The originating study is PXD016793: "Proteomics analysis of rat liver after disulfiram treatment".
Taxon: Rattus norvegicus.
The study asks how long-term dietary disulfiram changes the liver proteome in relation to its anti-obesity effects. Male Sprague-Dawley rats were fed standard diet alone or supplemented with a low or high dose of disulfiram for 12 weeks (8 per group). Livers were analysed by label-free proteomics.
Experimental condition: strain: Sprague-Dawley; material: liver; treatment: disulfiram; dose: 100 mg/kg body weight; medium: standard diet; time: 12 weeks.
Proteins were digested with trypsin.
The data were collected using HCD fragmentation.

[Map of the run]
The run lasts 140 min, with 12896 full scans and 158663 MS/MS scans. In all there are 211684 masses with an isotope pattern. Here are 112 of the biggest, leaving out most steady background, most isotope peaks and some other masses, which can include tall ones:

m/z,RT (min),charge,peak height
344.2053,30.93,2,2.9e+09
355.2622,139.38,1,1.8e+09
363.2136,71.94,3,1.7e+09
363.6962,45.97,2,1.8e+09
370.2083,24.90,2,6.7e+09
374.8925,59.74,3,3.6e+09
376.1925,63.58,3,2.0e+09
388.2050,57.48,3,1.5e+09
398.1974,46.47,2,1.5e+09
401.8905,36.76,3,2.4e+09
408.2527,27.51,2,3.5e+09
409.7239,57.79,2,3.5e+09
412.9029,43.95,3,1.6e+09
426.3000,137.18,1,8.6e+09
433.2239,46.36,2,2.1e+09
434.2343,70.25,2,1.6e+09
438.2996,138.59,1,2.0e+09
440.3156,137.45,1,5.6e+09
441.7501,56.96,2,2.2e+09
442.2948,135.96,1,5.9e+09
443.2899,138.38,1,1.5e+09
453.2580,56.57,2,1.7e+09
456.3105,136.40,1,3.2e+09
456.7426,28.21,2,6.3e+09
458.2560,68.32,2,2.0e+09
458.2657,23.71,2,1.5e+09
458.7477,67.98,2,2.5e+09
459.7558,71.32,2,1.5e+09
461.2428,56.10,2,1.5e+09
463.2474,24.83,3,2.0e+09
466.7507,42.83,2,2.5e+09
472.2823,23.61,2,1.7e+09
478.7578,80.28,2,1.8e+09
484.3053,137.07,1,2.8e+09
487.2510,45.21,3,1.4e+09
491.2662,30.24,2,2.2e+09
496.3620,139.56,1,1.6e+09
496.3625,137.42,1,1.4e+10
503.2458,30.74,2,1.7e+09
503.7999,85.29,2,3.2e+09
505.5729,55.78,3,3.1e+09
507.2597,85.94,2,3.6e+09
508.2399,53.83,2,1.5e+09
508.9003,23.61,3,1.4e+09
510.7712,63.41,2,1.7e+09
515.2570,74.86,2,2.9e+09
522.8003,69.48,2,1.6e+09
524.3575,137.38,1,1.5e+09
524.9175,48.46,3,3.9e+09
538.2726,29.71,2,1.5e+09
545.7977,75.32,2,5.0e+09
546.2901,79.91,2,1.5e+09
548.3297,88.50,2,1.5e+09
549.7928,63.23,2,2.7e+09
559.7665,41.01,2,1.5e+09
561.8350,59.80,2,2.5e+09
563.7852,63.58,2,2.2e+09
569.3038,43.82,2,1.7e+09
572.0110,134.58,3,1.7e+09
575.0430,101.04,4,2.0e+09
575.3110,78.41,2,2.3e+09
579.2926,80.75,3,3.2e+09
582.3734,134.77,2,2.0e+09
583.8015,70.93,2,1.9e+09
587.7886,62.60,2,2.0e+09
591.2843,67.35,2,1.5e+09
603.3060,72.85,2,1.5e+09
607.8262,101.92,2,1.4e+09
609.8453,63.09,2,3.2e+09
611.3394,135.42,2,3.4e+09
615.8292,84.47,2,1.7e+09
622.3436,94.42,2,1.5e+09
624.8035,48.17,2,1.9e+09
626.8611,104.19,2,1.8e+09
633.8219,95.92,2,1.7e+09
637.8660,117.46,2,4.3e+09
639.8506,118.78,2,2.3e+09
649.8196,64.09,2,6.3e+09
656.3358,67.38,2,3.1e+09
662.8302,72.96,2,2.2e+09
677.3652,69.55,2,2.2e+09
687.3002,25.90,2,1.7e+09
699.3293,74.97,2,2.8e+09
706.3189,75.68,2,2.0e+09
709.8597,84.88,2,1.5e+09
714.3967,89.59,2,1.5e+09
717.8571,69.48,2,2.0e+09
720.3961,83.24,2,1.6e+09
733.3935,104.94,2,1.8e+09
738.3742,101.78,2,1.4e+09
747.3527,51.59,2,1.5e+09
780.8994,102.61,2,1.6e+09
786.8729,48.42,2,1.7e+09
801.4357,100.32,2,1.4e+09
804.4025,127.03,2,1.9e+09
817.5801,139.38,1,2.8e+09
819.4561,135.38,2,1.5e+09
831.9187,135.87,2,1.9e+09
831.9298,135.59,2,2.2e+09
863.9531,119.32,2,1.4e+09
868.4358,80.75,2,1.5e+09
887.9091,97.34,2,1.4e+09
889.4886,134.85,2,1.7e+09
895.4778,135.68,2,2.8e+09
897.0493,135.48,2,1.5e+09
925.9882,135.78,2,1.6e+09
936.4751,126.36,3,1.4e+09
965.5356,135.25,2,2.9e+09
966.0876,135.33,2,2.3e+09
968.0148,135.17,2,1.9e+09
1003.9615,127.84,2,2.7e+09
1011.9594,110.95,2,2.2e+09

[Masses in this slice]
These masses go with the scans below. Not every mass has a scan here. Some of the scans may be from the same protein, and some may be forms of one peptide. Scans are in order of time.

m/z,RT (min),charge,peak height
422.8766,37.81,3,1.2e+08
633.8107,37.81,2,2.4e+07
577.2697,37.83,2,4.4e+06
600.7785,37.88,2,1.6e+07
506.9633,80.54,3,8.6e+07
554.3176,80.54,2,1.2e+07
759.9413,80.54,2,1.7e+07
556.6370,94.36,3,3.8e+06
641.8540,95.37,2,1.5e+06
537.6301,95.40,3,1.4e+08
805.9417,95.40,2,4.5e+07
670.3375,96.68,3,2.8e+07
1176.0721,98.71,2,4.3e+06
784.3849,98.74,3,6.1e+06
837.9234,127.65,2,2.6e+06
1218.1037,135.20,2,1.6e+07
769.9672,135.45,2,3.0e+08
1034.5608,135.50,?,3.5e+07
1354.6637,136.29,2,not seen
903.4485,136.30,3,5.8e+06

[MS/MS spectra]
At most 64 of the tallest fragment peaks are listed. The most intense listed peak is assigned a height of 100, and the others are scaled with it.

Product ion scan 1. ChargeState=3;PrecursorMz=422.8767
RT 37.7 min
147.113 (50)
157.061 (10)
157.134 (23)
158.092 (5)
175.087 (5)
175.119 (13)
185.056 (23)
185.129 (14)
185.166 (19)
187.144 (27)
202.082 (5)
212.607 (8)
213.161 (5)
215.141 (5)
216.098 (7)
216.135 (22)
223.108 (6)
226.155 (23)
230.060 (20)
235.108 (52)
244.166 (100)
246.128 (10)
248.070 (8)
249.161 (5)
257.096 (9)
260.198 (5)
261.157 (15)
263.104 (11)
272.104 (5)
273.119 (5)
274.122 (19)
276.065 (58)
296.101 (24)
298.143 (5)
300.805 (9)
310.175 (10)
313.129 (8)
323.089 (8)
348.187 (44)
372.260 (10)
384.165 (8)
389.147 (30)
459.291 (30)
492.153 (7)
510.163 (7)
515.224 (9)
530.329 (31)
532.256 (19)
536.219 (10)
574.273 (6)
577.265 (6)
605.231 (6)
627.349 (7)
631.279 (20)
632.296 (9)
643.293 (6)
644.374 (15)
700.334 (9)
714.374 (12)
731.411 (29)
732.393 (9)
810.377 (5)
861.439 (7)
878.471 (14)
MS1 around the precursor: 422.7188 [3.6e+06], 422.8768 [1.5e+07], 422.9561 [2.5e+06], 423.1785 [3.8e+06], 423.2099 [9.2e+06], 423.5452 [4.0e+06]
Peak assignments: y1 +K at 147.113, y2 +P at 244.166, y3 +K at 372.260, y4 +S at 459.291, y5 +A at 530.329, y6 +N at 644.374, y7 +S at 731.411, y8 +F at 878.471, y10++ +C(+57.02)D at 577.265, b2 +IC(+57.02) at 274.122, b3 +D at 389.147, b4 +F at 536.219, y2-H2O at 226.155, y6-NH3 at 627.349, y7-NH3 at 714.374, y8-NH3 at 861.439, b5-H2O at 605.231, a2 at 246.128, SNA internal at 273.119, C(+57.02)DFS internal at 510.163
Peptide call: IC(+57.02)DFSNASKPK
Confidence: confident
Also possible: none in contention
Source protein: Peroxisomal multifunctional enzyme type 2 (Hsd17b4, P97852)

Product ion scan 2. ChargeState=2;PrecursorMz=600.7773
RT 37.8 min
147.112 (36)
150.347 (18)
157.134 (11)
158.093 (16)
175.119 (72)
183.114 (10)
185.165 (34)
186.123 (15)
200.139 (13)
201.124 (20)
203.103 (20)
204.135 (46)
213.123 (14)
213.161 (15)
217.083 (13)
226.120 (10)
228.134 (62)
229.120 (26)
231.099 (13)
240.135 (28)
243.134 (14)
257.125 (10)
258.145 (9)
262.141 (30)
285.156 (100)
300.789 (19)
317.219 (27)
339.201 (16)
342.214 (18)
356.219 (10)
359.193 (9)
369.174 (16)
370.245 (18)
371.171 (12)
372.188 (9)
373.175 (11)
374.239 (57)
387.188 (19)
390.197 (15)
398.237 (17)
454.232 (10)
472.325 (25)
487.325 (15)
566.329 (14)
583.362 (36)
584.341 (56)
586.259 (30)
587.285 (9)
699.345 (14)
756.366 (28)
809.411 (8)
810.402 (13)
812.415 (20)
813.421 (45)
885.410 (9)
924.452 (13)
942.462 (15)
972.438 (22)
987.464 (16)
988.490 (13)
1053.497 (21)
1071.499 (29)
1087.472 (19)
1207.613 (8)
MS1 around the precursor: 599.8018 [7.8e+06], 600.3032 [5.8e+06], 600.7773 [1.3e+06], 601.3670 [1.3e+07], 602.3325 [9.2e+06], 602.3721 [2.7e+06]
Peak assignments: y2 +HT at 257.125, y3 +N at 371.171, y5 +SQ at 586.259, y6 +I at 699.345, y7 +G at 756.366, y8 +E at 885.410, y9 +S at 972.438, y10 +D at 1087.472, b2 +ID at 229.120, a2 at 201.124
Peptide call: IDSEGISQNHT
Confidence: probable
Also possible: none in contention
Source protein: Peroxisomal multifunctional enzyme type 2 (Hsd17b4, P97852)

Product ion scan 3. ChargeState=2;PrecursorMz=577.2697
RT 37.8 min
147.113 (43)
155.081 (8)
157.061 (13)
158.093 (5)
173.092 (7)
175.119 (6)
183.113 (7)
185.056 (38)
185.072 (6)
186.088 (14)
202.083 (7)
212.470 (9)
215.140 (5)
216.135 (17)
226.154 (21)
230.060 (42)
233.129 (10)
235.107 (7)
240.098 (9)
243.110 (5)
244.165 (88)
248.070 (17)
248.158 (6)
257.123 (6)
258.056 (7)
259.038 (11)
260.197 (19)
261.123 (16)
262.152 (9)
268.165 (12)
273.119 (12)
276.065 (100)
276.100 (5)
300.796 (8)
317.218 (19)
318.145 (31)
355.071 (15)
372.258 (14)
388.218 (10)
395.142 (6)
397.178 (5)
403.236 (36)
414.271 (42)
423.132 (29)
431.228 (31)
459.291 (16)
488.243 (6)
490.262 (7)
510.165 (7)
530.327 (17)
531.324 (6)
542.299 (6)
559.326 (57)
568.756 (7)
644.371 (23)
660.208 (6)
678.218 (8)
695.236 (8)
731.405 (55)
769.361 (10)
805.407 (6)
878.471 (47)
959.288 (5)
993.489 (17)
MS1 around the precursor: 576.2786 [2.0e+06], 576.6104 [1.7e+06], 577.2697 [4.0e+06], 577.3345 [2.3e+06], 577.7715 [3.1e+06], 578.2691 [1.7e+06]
Relative to scan 1, this peptide measures about 113.08 Da lighter. The two peak together, so the shorter may have broken off the longer in the ion source. Recurring here: that scan's y1, y2, y3, y4, y5, y6, y7 and y8. Moved by the same mass: scan 1's b3 to 276.065 (b2 here), b4 to 423.132 (b3 here).
Peak assignments: y1 +K at 147.113, y2 +P at 244.165, y3 +K at 372.258, y4 +S at 459.291, y5 +A at 530.327, y6 +N at 644.371, y7 +S at 731.405, y8 +F at 878.471, y9 +D at 993.489, b2 +C(+57.02)D at 276.065, b3 +F at 423.132, b4 +S at 510.165, b6 +NA at 695.236, y2-H2O at 226.154, y8-NH3++ at 431.228, y9-H2O++ at 488.243, b2-H2O at 258.056, b6-NH3 at 678.218, a2 at 248.070, a3 at 395.142, p-NH3++ at 568.756, NA-CO internal at 158.093, NA internal at 186.088, SN internal at 202.083, SK internal at 216.135, FS internal at 235.107, SNA internal at 273.119
Peptide call: C(+57.02)DFSNASKPK
Confidence: confident
Also possible: none in contention
Source protein: Peroxisomal multifunctional enzyme type 2 (Hsd17b4, P97852)

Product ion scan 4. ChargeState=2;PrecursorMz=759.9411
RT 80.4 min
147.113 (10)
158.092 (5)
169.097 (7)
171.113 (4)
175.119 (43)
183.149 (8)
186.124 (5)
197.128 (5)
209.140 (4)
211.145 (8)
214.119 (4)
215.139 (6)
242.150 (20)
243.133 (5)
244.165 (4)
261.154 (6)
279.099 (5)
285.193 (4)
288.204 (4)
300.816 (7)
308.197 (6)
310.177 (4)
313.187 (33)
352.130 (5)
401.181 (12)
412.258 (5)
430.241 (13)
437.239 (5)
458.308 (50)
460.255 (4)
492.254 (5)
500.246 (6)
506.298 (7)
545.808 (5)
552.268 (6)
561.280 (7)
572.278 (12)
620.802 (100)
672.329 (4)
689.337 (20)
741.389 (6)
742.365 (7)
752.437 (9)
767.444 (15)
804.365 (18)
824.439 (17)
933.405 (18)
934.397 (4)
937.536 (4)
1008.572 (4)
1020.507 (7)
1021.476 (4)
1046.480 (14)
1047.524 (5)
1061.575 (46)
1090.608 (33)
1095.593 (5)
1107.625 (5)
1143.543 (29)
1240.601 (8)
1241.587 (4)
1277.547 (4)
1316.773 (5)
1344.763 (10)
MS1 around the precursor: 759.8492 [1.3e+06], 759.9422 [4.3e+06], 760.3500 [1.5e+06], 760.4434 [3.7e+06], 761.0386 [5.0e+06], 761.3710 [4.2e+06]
Peak assignments: y1 +R at 175.119, y2 +L at 288.204, y4 +AV at 458.308, y7 +PPD at 767.444, y10 +PSR at 1107.625, b3 +AAV at 242.150, b4 +A at 313.187, b5 +V at 412.258, b8 +PSR at 752.437, b11 +PPD at 1061.575, b14 +AVL at 1344.763, y1-NH3 at 158.092, y10-NH3 at 1090.608, y10-NH3++ at 545.808, a4 at 285.193, a14 at 1316.773
Peptide call: AAVAVPSRPPDAVLR
Confidence: confident
Also possible: none in contention
Source protein: Peroxisomal multifunctional enzyme type 2 (Hsd17b4, P97852)
Probably mixed in: YDPPLEDGAMPSAR, 2+, precursor 759.85. Ions: b2 at 279.099, y4 at 430.241, y5 at 561.280, y7 at 689.337, y8 at 804.365, y9 at 933.405, y11 at 1143.543, y12 at 1240.601

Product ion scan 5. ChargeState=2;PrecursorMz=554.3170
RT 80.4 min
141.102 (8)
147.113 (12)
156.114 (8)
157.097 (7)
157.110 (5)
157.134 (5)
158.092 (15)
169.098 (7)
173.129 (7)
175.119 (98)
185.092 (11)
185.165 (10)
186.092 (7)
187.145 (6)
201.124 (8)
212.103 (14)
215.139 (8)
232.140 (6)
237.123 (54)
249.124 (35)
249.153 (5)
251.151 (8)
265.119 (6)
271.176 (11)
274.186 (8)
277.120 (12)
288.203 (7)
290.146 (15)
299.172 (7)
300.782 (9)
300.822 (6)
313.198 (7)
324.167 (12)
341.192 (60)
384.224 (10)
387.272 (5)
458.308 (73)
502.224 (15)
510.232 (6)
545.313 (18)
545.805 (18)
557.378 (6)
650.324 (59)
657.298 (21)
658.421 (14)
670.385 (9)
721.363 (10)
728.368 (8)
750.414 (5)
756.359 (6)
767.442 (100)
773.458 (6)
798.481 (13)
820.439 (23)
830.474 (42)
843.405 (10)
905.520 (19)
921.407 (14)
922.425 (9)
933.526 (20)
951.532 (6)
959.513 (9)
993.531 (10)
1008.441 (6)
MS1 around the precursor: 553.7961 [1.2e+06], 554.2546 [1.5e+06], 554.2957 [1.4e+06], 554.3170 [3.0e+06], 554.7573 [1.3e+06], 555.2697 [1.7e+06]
Relative to scan 4, this peptide measures about 411.25 Da lighter. The two peak together, so the shorter may have broken off the longer in the ion source. The peaks in common include that scan's y1, y2, y4 and y7. Moved by the same mass: that scan's b8 to 341.192 (b3 here), b11 to 650.324 (b6 here).
Peak assignments: y1 +R at 175.119, y2 +L at 288.203, y3 +V at 387.272, y4 +A at 458.308, y6 +PD at 670.385, y7 +P at 767.442, y7++ at 384.224, b2 +PS at 185.092, b3 +R at 341.192, b6 +PPD at 650.324, b7 +A at 721.363, b8 +V at 820.439, y1-H2O at 157.110, y1-NH3 at 158.092, y2-NH3 at 271.176, y7-NH3 at 750.414, b3-NH3 at 324.167, a2 at 157.097, a3 at 313.198, p-H2O++ at 545.313, p-NH3++ at 545.805
Peptide call: PSRPPDAVLR
Confidence: confident
Also possible: none in contention
Source protein: Peroxisomal multifunctional enzyme type 2 (Hsd17b4, P97852)

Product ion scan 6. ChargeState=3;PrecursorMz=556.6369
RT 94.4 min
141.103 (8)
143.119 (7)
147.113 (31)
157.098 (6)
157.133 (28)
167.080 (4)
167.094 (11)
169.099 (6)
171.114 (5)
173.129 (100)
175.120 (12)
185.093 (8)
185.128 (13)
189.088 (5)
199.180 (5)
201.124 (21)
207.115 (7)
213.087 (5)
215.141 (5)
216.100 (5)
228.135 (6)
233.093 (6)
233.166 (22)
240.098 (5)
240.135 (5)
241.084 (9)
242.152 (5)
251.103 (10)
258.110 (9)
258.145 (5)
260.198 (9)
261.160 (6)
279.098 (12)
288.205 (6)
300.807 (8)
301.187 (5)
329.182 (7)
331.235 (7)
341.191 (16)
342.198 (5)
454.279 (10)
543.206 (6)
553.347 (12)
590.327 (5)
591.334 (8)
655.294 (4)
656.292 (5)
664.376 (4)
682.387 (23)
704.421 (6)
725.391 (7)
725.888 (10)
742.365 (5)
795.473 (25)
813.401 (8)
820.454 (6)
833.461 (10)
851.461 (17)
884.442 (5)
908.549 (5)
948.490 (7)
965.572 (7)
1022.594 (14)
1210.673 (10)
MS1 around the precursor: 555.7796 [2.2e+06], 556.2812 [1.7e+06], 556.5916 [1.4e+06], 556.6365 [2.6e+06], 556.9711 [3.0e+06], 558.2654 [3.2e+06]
Peak assignments: y1 +K at 147.113, y2 +H(+57.02) at 341.191, y3 +L at 454.279, y4 +V at 553.347, y5 +E at 682.387, y6 +I at 795.473, y7 +I at 908.549, y8 +G at 965.572, y9 +G at 1022.594, y11 +ST at 1210.673, b2 +SI at 201.124, b3 +Q at 329.182, y5-H2O at 664.376, y13-H2O++ at 725.391, y13-NH3++ at 725.888, a2 at 173.129, a3 at 301.187, GI-CO internal at 143.119, GI internal at 171.114, ST internal at 189.088, TGG internal at 216.100, GGI internal at 228.135, QE-H2O internal at 240.098, IQ internal at 242.152, QE internal at 258.110
Peptide call: SIQESTGGIIEVLH(+57.02)K
Confidence: probable
Also possible: none in contention
Source protein: Peroxisomal multifunctional enzyme type 2 (Hsd17b4, P97852)

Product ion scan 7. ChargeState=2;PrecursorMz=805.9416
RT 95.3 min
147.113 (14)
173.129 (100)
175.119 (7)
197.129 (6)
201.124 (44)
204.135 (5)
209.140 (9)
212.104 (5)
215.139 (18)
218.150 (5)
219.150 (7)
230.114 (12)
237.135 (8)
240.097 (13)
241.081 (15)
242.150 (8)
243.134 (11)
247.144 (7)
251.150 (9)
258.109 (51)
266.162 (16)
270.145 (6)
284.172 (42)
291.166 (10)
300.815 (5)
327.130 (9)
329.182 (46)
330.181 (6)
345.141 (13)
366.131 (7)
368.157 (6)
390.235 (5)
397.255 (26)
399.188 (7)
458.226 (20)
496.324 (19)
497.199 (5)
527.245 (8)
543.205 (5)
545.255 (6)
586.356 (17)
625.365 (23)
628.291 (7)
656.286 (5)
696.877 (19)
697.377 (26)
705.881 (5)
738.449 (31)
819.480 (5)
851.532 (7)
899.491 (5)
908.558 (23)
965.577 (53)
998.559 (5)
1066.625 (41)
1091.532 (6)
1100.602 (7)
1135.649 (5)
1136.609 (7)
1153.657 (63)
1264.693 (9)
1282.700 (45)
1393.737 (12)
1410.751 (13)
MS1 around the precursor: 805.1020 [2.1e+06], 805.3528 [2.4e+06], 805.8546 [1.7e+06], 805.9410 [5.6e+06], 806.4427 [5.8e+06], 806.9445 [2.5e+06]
Relative to scan 6, the neutral mass is about 57.02 Da lighter. Recurring here: scan 6's b2, b3 and y1. Moved by the same mass: scan 6's y2 to 284.172, y3 to 397.255, y4 to 496.324, y5 to 625.365, y6 to 738.449.
Peak assignments: y1 +K at 147.113, y2 +H at 284.172, y3 +L at 397.255, y4 +V at 496.324, y5 +E at 625.365, y6 +I at 738.449, y7 +I at 851.532, y8 +G at 908.558, y9 +G at 965.577, y10 +T at 1066.625, y11 +S at 1153.657, y12 +E at 1282.700, y13 +Q at 1410.751, y13++ at 705.881, b2 +SI at 201.124, b3 +Q at 329.182, b4 +E at 458.226, b5 +S at 545.255, y2-H2O at 266.162, y11-H2O at 1135.649, y12-H2O at 1264.693, y13-NH3 at 1393.737, y13-H2O++ at 696.877, b5-H2O at 527.245, b6-H2O at 628.291, a2 at 173.129, IE-CO internal at 215.139, QE-CO internal at 230.114, QE-H2O internal at 240.097, IQ internal at 242.150, IE internal at 243.134, LH internal at 251.150, QE internal at 258.109, QES-H2O internal at 327.130, QES internal at 345.141, y13-H2O++ iso1 at 697.377
Peptide call: SIQESTGGIIEVLHK
Confidence: confident
Also possible: none in contention
Source protein: Peroxisomal multifunctional enzyme type 2 (Hsd17b4, P97852)

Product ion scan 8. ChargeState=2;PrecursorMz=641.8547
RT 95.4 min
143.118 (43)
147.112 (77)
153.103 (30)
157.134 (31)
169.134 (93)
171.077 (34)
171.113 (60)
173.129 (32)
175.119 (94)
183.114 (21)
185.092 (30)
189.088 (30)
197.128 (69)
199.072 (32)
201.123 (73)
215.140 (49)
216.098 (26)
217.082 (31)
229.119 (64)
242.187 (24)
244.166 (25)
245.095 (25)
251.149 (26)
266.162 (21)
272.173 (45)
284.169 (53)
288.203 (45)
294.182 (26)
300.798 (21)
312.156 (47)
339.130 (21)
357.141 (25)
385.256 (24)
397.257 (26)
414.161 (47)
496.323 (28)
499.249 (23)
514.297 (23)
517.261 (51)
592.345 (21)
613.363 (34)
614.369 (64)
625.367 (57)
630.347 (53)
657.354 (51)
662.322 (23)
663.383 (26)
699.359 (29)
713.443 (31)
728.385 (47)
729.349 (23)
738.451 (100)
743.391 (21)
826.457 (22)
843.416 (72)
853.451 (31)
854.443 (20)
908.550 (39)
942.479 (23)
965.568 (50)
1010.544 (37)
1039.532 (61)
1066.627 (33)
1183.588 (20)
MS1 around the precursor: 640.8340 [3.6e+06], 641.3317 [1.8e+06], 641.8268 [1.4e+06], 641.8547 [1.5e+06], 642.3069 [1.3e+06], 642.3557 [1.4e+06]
Against scan 7, the neutral mass is about 328.17 Da lighter. The two peak together, so the shorter may have broken off the longer in the ion source. Shared peaks include that scan's y2, y3, y4, y5, y6, y8, y9 and y10. Moved by the same mass: scan 7's b5 to 217.082 (b2 here).
Peak assignments: y1 +K at 147.112, y2 +H at 284.169, y3 +L at 397.257, y4 +V at 496.323, y5 +E at 625.367, y6 +I at 738.451, y8 +GI at 908.550, y9 +G at 965.568, y10 +T at 1066.627, b2 +ES at 217.082, y2-H2O at 266.162, b2-H2O at 199.072, b4-H2O at 357.141, b5-H2O at 414.161, a2 at 189.088, TGG internal at 216.098
Peptide call: ESTGGIIEVLHK
Confidence: confident
Also possible: none in contention
Source protein: Peroxisomal multifunctional enzyme type 2 (Hsd17b4, P97852)

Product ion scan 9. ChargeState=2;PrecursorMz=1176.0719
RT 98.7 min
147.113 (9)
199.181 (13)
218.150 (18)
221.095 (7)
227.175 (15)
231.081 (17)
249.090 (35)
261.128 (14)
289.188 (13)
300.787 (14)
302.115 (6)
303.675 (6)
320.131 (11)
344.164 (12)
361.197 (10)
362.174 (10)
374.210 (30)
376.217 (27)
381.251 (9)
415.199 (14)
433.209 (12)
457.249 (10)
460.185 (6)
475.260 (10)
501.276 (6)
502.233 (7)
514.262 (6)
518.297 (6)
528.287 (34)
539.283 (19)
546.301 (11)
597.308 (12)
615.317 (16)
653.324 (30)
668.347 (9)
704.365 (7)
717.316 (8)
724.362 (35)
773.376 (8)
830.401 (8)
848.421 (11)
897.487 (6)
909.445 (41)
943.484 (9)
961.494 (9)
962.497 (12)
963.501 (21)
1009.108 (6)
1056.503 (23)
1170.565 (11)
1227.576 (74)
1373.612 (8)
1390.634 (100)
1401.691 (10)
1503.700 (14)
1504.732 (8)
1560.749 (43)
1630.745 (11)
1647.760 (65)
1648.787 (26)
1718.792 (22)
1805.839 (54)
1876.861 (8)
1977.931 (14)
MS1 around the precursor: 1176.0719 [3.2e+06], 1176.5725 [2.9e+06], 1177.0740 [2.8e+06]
Peak assignments: y1 +K at 147.113, y2 +A at 218.150, y3 +A at 289.188, y4 +S at 376.217, y5 +Y at 539.283, y6 +N at 653.324, y7 +A at 724.362, y9 +GQ at 909.445, y10 +F at 1056.503, y11 +N at 1170.565, y12 +G at 1227.576, y13 +Y at 1390.634, y14 +I at 1503.700, y15 +G at 1560.749, y16 +S at 1647.760, y17 +A at 1718.792, y18 +S at 1805.839, y19 +A at 1876.861, y20 +T at 1977.931, b2 +II at 227.175, b3 +M(+15.99) at 374.210, b4 +T at 475.260, b5 +A at 546.301, b7 +SA at 704.365, b9 +SG at 848.421, b10 +I at 961.494, y13-NH3 at 1373.612, y16-NH3 at 1630.745, b4-H2O at 457.249, b5-H2O at 528.287, b6-H2O at 615.317, b8-H2O at 773.376, b9-H2O at 830.401, b10-H2O at 943.484, a2 at 199.181, a5 at 518.297, M(+15.99)T-CO internal at 221.095, M(+15.99)T-H2O internal at 231.081, M(+15.99)T internal at 249.090, IM(+15.99) internal at 261.128, IM(+15.99)T-H2O internal at 344.164, IM(+15.99)T internal at 362.174, IM(+15.99)TA internal at 433.209
Peptide call: IIM(+15.99)TASASGIYGNFGQANYSAAK
Confidence: confident
Also possible: none in contention
Source protein: Peroxisomal multifunctional enzyme type 2 (Hsd17b4, P97852)

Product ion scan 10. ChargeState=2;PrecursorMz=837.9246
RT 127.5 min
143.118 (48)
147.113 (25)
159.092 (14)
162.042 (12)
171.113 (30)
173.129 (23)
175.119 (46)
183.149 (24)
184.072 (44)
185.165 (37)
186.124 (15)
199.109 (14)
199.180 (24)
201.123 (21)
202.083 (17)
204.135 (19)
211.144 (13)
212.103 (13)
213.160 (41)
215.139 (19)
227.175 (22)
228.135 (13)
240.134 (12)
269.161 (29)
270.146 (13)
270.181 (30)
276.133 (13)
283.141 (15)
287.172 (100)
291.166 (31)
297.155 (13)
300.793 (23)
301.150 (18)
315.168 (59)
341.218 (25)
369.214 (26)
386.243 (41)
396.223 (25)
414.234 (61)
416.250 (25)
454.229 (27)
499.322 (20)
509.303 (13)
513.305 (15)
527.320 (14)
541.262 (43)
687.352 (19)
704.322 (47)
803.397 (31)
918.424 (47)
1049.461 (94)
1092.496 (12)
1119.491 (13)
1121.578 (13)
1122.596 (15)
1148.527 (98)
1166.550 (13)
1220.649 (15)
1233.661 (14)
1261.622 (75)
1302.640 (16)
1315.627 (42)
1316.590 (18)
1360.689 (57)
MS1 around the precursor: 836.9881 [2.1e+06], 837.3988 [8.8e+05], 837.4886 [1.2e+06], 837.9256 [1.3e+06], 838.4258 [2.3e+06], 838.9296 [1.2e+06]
Peak assignments: y1 +K at 147.113, y2 +G at 204.135, y3 +S at 291.166, y4 +Y at 454.229, y5 +S at 541.262, y6 +Y at 704.322, y7 +V at 803.397, y8 +D at 918.424, y9 +M at 1049.461, y10 +V at 1148.527, y11 +I at 1261.622, y12 +V at 1360.689, b3 +GSG at 202.083, b4 +I at 315.168, b5 +V at 414.234, b6 +I at 527.320, y2-H2O at 186.124, b3-H2O at 184.072, b4-H2O at 297.155, b5-H2O at 396.223, b6-H2O at 509.303, a4 at 287.172, a5 at 386.243, a6 at 499.322, GI-CO internal at 143.118, GI internal at 171.113, IV-CO internal at 185.165, IV internal at 213.160, GIV internal at 270.181
Peptide call: GSGIVIVMDVYSYSGK
Confidence: confident
Also possible: none in contention
Source protein: Peroxisomal multifunctional enzyme type 2 (Hsd17b4, P97852)

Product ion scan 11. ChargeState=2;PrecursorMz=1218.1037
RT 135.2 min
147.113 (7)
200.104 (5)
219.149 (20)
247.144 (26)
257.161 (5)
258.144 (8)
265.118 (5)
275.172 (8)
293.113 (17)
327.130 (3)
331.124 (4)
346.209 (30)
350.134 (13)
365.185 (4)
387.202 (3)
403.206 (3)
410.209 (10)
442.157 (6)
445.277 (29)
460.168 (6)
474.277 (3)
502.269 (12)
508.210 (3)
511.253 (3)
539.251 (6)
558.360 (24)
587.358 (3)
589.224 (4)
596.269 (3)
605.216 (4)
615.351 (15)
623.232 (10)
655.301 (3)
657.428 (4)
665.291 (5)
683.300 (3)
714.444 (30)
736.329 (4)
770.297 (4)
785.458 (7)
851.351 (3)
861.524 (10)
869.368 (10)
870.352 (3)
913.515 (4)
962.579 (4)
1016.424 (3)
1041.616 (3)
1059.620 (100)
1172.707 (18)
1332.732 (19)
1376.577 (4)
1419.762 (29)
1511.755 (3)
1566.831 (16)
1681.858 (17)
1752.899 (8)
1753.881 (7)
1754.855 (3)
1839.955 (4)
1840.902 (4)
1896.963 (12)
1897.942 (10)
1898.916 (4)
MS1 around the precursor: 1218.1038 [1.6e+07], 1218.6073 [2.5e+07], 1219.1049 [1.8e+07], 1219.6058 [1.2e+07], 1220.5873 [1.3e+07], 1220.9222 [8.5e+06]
Peak assignments: y1 +K at 147.113, y2 +Q at 275.172, y3 +A at 346.209, y4 +V at 445.277, y5 +I at 558.360, y6 +V at 657.428, y7 +G at 714.444, y8 +F at 861.524, y9 +T at 962.579, y10 +P at 1059.620, y11 +L at 1172.707, y12 +C(+57.02) at 1332.732, y13 +S at 1419.762, y14 +F at 1566.831, y15 +D at 1681.858, y16 +A at 1752.899, y17 +S at 1839.955, y18 +G at 1896.963, b2 +FV at 247.144, b3 +Y at 410.209, b4 +E at 539.251, b5 +G at 596.269, b6 +S at 683.300, b8 +AD at 869.368, b9 +F at 1016.424, b12 +SC(+57.02)L at 1376.577, y2-H2O at 257.161, y2-NH3 at 258.144, y10-H2O at 1041.616, b6-H2O at 665.291, b7-H2O at 736.329, b8-H2O at 851.351, a2 at 219.149, a4 at 511.253, AQ internal at 200.104, YE-CO internal at 265.118, YE internal at 293.113, GSAD internal at 331.124, YEG internal at 350.134, PTFGV internal at 502.269, PTFGVI internal at 615.351
Peptide call: FVYEGSADFSC(+57.02)LPTFGVIVAQK
Confidence: confident
Also possible: none in contention
Source protein: Peroxisomal multifunctional enzyme type 2 (Hsd17b4, P97852)

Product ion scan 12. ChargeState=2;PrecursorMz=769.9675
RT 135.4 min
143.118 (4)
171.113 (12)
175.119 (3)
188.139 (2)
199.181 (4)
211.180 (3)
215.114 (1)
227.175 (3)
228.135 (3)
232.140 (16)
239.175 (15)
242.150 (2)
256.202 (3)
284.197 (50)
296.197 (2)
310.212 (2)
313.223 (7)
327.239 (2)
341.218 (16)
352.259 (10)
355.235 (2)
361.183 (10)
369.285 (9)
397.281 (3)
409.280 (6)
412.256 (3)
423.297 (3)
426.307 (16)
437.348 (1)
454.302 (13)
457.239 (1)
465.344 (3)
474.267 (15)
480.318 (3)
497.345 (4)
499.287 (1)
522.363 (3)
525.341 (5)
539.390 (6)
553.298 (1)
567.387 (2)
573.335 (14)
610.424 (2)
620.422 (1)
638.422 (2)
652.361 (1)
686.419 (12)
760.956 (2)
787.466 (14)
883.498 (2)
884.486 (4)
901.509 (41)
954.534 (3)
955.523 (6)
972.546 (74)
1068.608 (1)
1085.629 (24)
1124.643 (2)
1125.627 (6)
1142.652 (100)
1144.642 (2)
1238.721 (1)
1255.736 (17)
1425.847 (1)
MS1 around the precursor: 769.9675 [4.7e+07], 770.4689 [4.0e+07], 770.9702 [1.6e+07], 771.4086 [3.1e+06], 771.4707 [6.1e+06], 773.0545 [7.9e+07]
Peak assignments: y1 +R at 175.119, y2 +G at 232.140, y3 +E at 361.183, y4 +I at 474.267, y5 +V at 573.335, y6 +L at 686.419, y7 +T at 787.466, y8 +N at 901.509, y9 +A at 972.546, y10 +L at 1085.629, y11 +G at 1142.652, y12 +L at 1255.736, y14 +GL at 1425.847, b2 +LG at 171.113, b3 +L at 284.197, b4 +L at 397.281, b5 +G at 454.302, b6 +L at 567.387, b7 +A at 638.422, y2-NH3 at 215.114, y4-NH3 at 457.239, y8-H2O at 883.498, y8-NH3 at 884.486, y9-H2O at 954.534, y9-NH3 at 955.523, y10-NH3 at 1068.608, y11-H2O at 1124.643, y11-NH3 at 1125.627, a2 at 143.118, a3 at 256.202, a4 at 369.285, a5 at 426.307, a6 at 539.390, a7 at 610.424, p-H2O++ at 760.956, LL-CO internal at 199.181, LL internal at 227.175, GLA internal at 242.150, GLLG internal at 341.218, LGLA internal at 355.235
Peptide call: LGLLGLANTLVIEGR
Confidence: confident
Also possible: none in contention
Source protein: Peroxisomal multifunctional enzyme type 2 (Hsd17b4, P97852)

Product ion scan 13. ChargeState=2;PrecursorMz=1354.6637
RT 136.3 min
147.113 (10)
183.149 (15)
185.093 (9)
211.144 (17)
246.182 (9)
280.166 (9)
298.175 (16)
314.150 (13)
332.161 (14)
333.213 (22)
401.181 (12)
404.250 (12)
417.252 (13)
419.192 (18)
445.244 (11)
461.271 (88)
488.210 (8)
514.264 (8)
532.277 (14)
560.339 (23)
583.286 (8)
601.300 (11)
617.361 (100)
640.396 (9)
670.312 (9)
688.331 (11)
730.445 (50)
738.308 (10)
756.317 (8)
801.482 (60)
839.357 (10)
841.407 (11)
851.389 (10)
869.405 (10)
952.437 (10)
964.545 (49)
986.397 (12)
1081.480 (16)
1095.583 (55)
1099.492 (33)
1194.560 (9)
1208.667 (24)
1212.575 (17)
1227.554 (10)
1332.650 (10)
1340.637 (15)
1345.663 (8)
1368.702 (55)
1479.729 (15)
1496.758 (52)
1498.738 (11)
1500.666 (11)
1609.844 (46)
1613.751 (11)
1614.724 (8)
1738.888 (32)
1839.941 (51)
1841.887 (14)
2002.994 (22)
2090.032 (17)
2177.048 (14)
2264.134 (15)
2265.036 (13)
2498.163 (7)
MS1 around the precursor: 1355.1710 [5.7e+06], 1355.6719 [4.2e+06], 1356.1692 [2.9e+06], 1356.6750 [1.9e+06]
Peak assignments: y1 +K at 147.113, y2 +V at 246.182, y3 +S at 333.213, y4 +A at 404.250, y5 +G at 461.271, y6 +V at 560.339, y7 +G at 617.361, y8 +L at 730.445, y9 +A at 801.482, y10 +Y at 964.545, y11 +M at 1095.583, y12 +I at 1208.667, y13 +C(+57.02) at 1368.702, y14 +Q at 1496.758, y15 +L at 1609.844, y16 +E at 1738.888, y17 +T at 1839.941, y18 +Y at 2002.994, y19 +S at 2090.032, y20 +S at 2177.048, b2 +LP at 211.144, b3 +S at 298.175, b4 +F at 445.244, b5 +S at 532.277, b8 +SSY at 869.405, b10 +TE at 1099.492, b11 +L at 1212.575, b12 +Q at 1340.637, b13 +C(+57.02) at 1500.666, b14 +I at 1613.751, y14-NH3 at 1479.729, b3-H2O at 280.166, b5-H2O at 514.264, b6-H2O at 601.300, b7-H2O at 688.331, b8-H2O at 851.389, b9-H2O at 952.437, b10-H2O at 1081.480, b11-H2O at 1194.560, a2 at 183.149, a4 at 417.252, a8 at 841.407, p-H2O++ at 1345.663, PS internal at 185.093, PSF-H2O internal at 314.150, PSF internal at 332.161, PSFS internal at 419.192
Peptide call: LPSFSSSYTELQC(+57.02)IMYALGVGASVK
Confidence: confident
Also possible: none in contention
Source protein: Peroxisomal multifunctional enzyme type 2 (Hsd17b4, P97852)

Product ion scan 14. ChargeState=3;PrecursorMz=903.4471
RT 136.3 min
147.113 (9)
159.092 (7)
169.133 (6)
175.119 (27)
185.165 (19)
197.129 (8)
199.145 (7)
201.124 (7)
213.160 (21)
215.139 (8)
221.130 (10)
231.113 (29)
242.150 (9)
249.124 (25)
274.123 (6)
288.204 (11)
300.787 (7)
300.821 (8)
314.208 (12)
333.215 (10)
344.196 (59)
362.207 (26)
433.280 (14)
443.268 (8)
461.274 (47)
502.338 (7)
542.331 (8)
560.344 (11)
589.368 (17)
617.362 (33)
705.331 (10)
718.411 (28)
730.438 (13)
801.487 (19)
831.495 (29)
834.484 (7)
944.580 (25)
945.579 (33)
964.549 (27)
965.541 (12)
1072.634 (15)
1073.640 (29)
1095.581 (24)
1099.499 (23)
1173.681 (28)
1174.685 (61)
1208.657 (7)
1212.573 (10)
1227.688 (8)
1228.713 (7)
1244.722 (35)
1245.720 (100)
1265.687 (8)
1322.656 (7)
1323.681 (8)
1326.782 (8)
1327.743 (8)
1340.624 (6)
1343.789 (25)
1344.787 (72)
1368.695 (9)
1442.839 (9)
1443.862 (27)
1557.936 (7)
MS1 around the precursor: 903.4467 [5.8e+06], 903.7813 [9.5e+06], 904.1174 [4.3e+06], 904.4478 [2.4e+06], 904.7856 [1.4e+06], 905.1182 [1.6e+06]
Same neutral mass as scan 13, in a different charge state and at about the same time. Shared peaks include scan 13's y6, y7, y8, y9, y10, y11, y12 and y13.
Peak assignments: y1 +K at 147.113, y3 +SV at 333.215, y5 +GA at 461.274, y6 +V at 560.344, y7 +G at 617.362, y8 +L at 730.438, y9 +A at 801.487, y10 +Y at 964.549, y11 +M at 1095.581, y12 +I at 1208.657, y13 +C(+57.02) at 1368.695, b10 at 1099.499, b11 +L at 1212.573, b12 +Q at 1340.624, y5-H2O at 443.268, y6-H2O at 542.331, ALG internal at 242.150
Peptide call: LPSFSSSYTELQC(+57.02)IMYALGVGASVK
Confidence: confident
Also possible: none in contention
Source protein: Peroxisomal multifunctional enzyme type 2 (Hsd17b4, P97852)

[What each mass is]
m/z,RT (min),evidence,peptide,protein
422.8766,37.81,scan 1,IC(+57.02)DFSNASKPK,Hsd17b4
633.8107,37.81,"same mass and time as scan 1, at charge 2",IC(+57.02)DFSNASKPK,Hsd17b4
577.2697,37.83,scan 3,C(+57.02)DFSNASKPK,Hsd17b4
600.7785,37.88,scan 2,IDSEGISQNHT,Hsd17b4
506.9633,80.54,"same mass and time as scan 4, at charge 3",AAVAVPSRPPDAVLR,Hsd17b4
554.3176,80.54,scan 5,PSRPPDAVLR,Hsd17b4
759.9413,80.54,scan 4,AAVAVPSRPPDAVLR,Hsd17b4
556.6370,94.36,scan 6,SIQESTGGIIEVLH(+57.02)K,Hsd17b4
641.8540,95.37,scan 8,ESTGGIIEVLHK,Hsd17b4
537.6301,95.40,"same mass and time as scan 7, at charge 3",SIQESTGGIIEVLHK,Hsd17b4
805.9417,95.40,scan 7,SIQESTGGIIEVLHK,Hsd17b4
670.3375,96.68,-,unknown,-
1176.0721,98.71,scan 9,IIM(+15.99)TASASGIYGNFGQANYSAAK,Hsd17b4
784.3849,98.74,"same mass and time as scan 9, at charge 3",IIM(+15.99)TASASGIYGNFGQANYSAAK,Hsd17b4
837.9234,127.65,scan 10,GSGIVIVMDVYSYSGK,Hsd17b4
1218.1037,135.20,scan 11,FVYEGSADFSC(+57.02)LPTFGVIVAQK,Hsd17b4
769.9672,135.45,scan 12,LGLLGLANTLVIEGR,Hsd17b4
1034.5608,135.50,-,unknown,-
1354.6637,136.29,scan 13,LPSFSSSYTELQC(+57.02)IMYALGVGASVK,Hsd17b4
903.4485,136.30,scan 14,LPSFSSSYTELQC(+57.02)IMYALGVGASVK,Hsd17b4

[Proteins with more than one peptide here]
- Scans 1, 2, 3, 4, 5, 6, 7, 8, 9, 10, 11, 12, 13 and 14: 12 peptides of Peroxisomal multifunctional enzyme type 2 (Hsd17b4, P97852). These scans cover residues 146-183, 276-312, 331-355, 362-383, 435-450 and 479-493 of its 735 residues.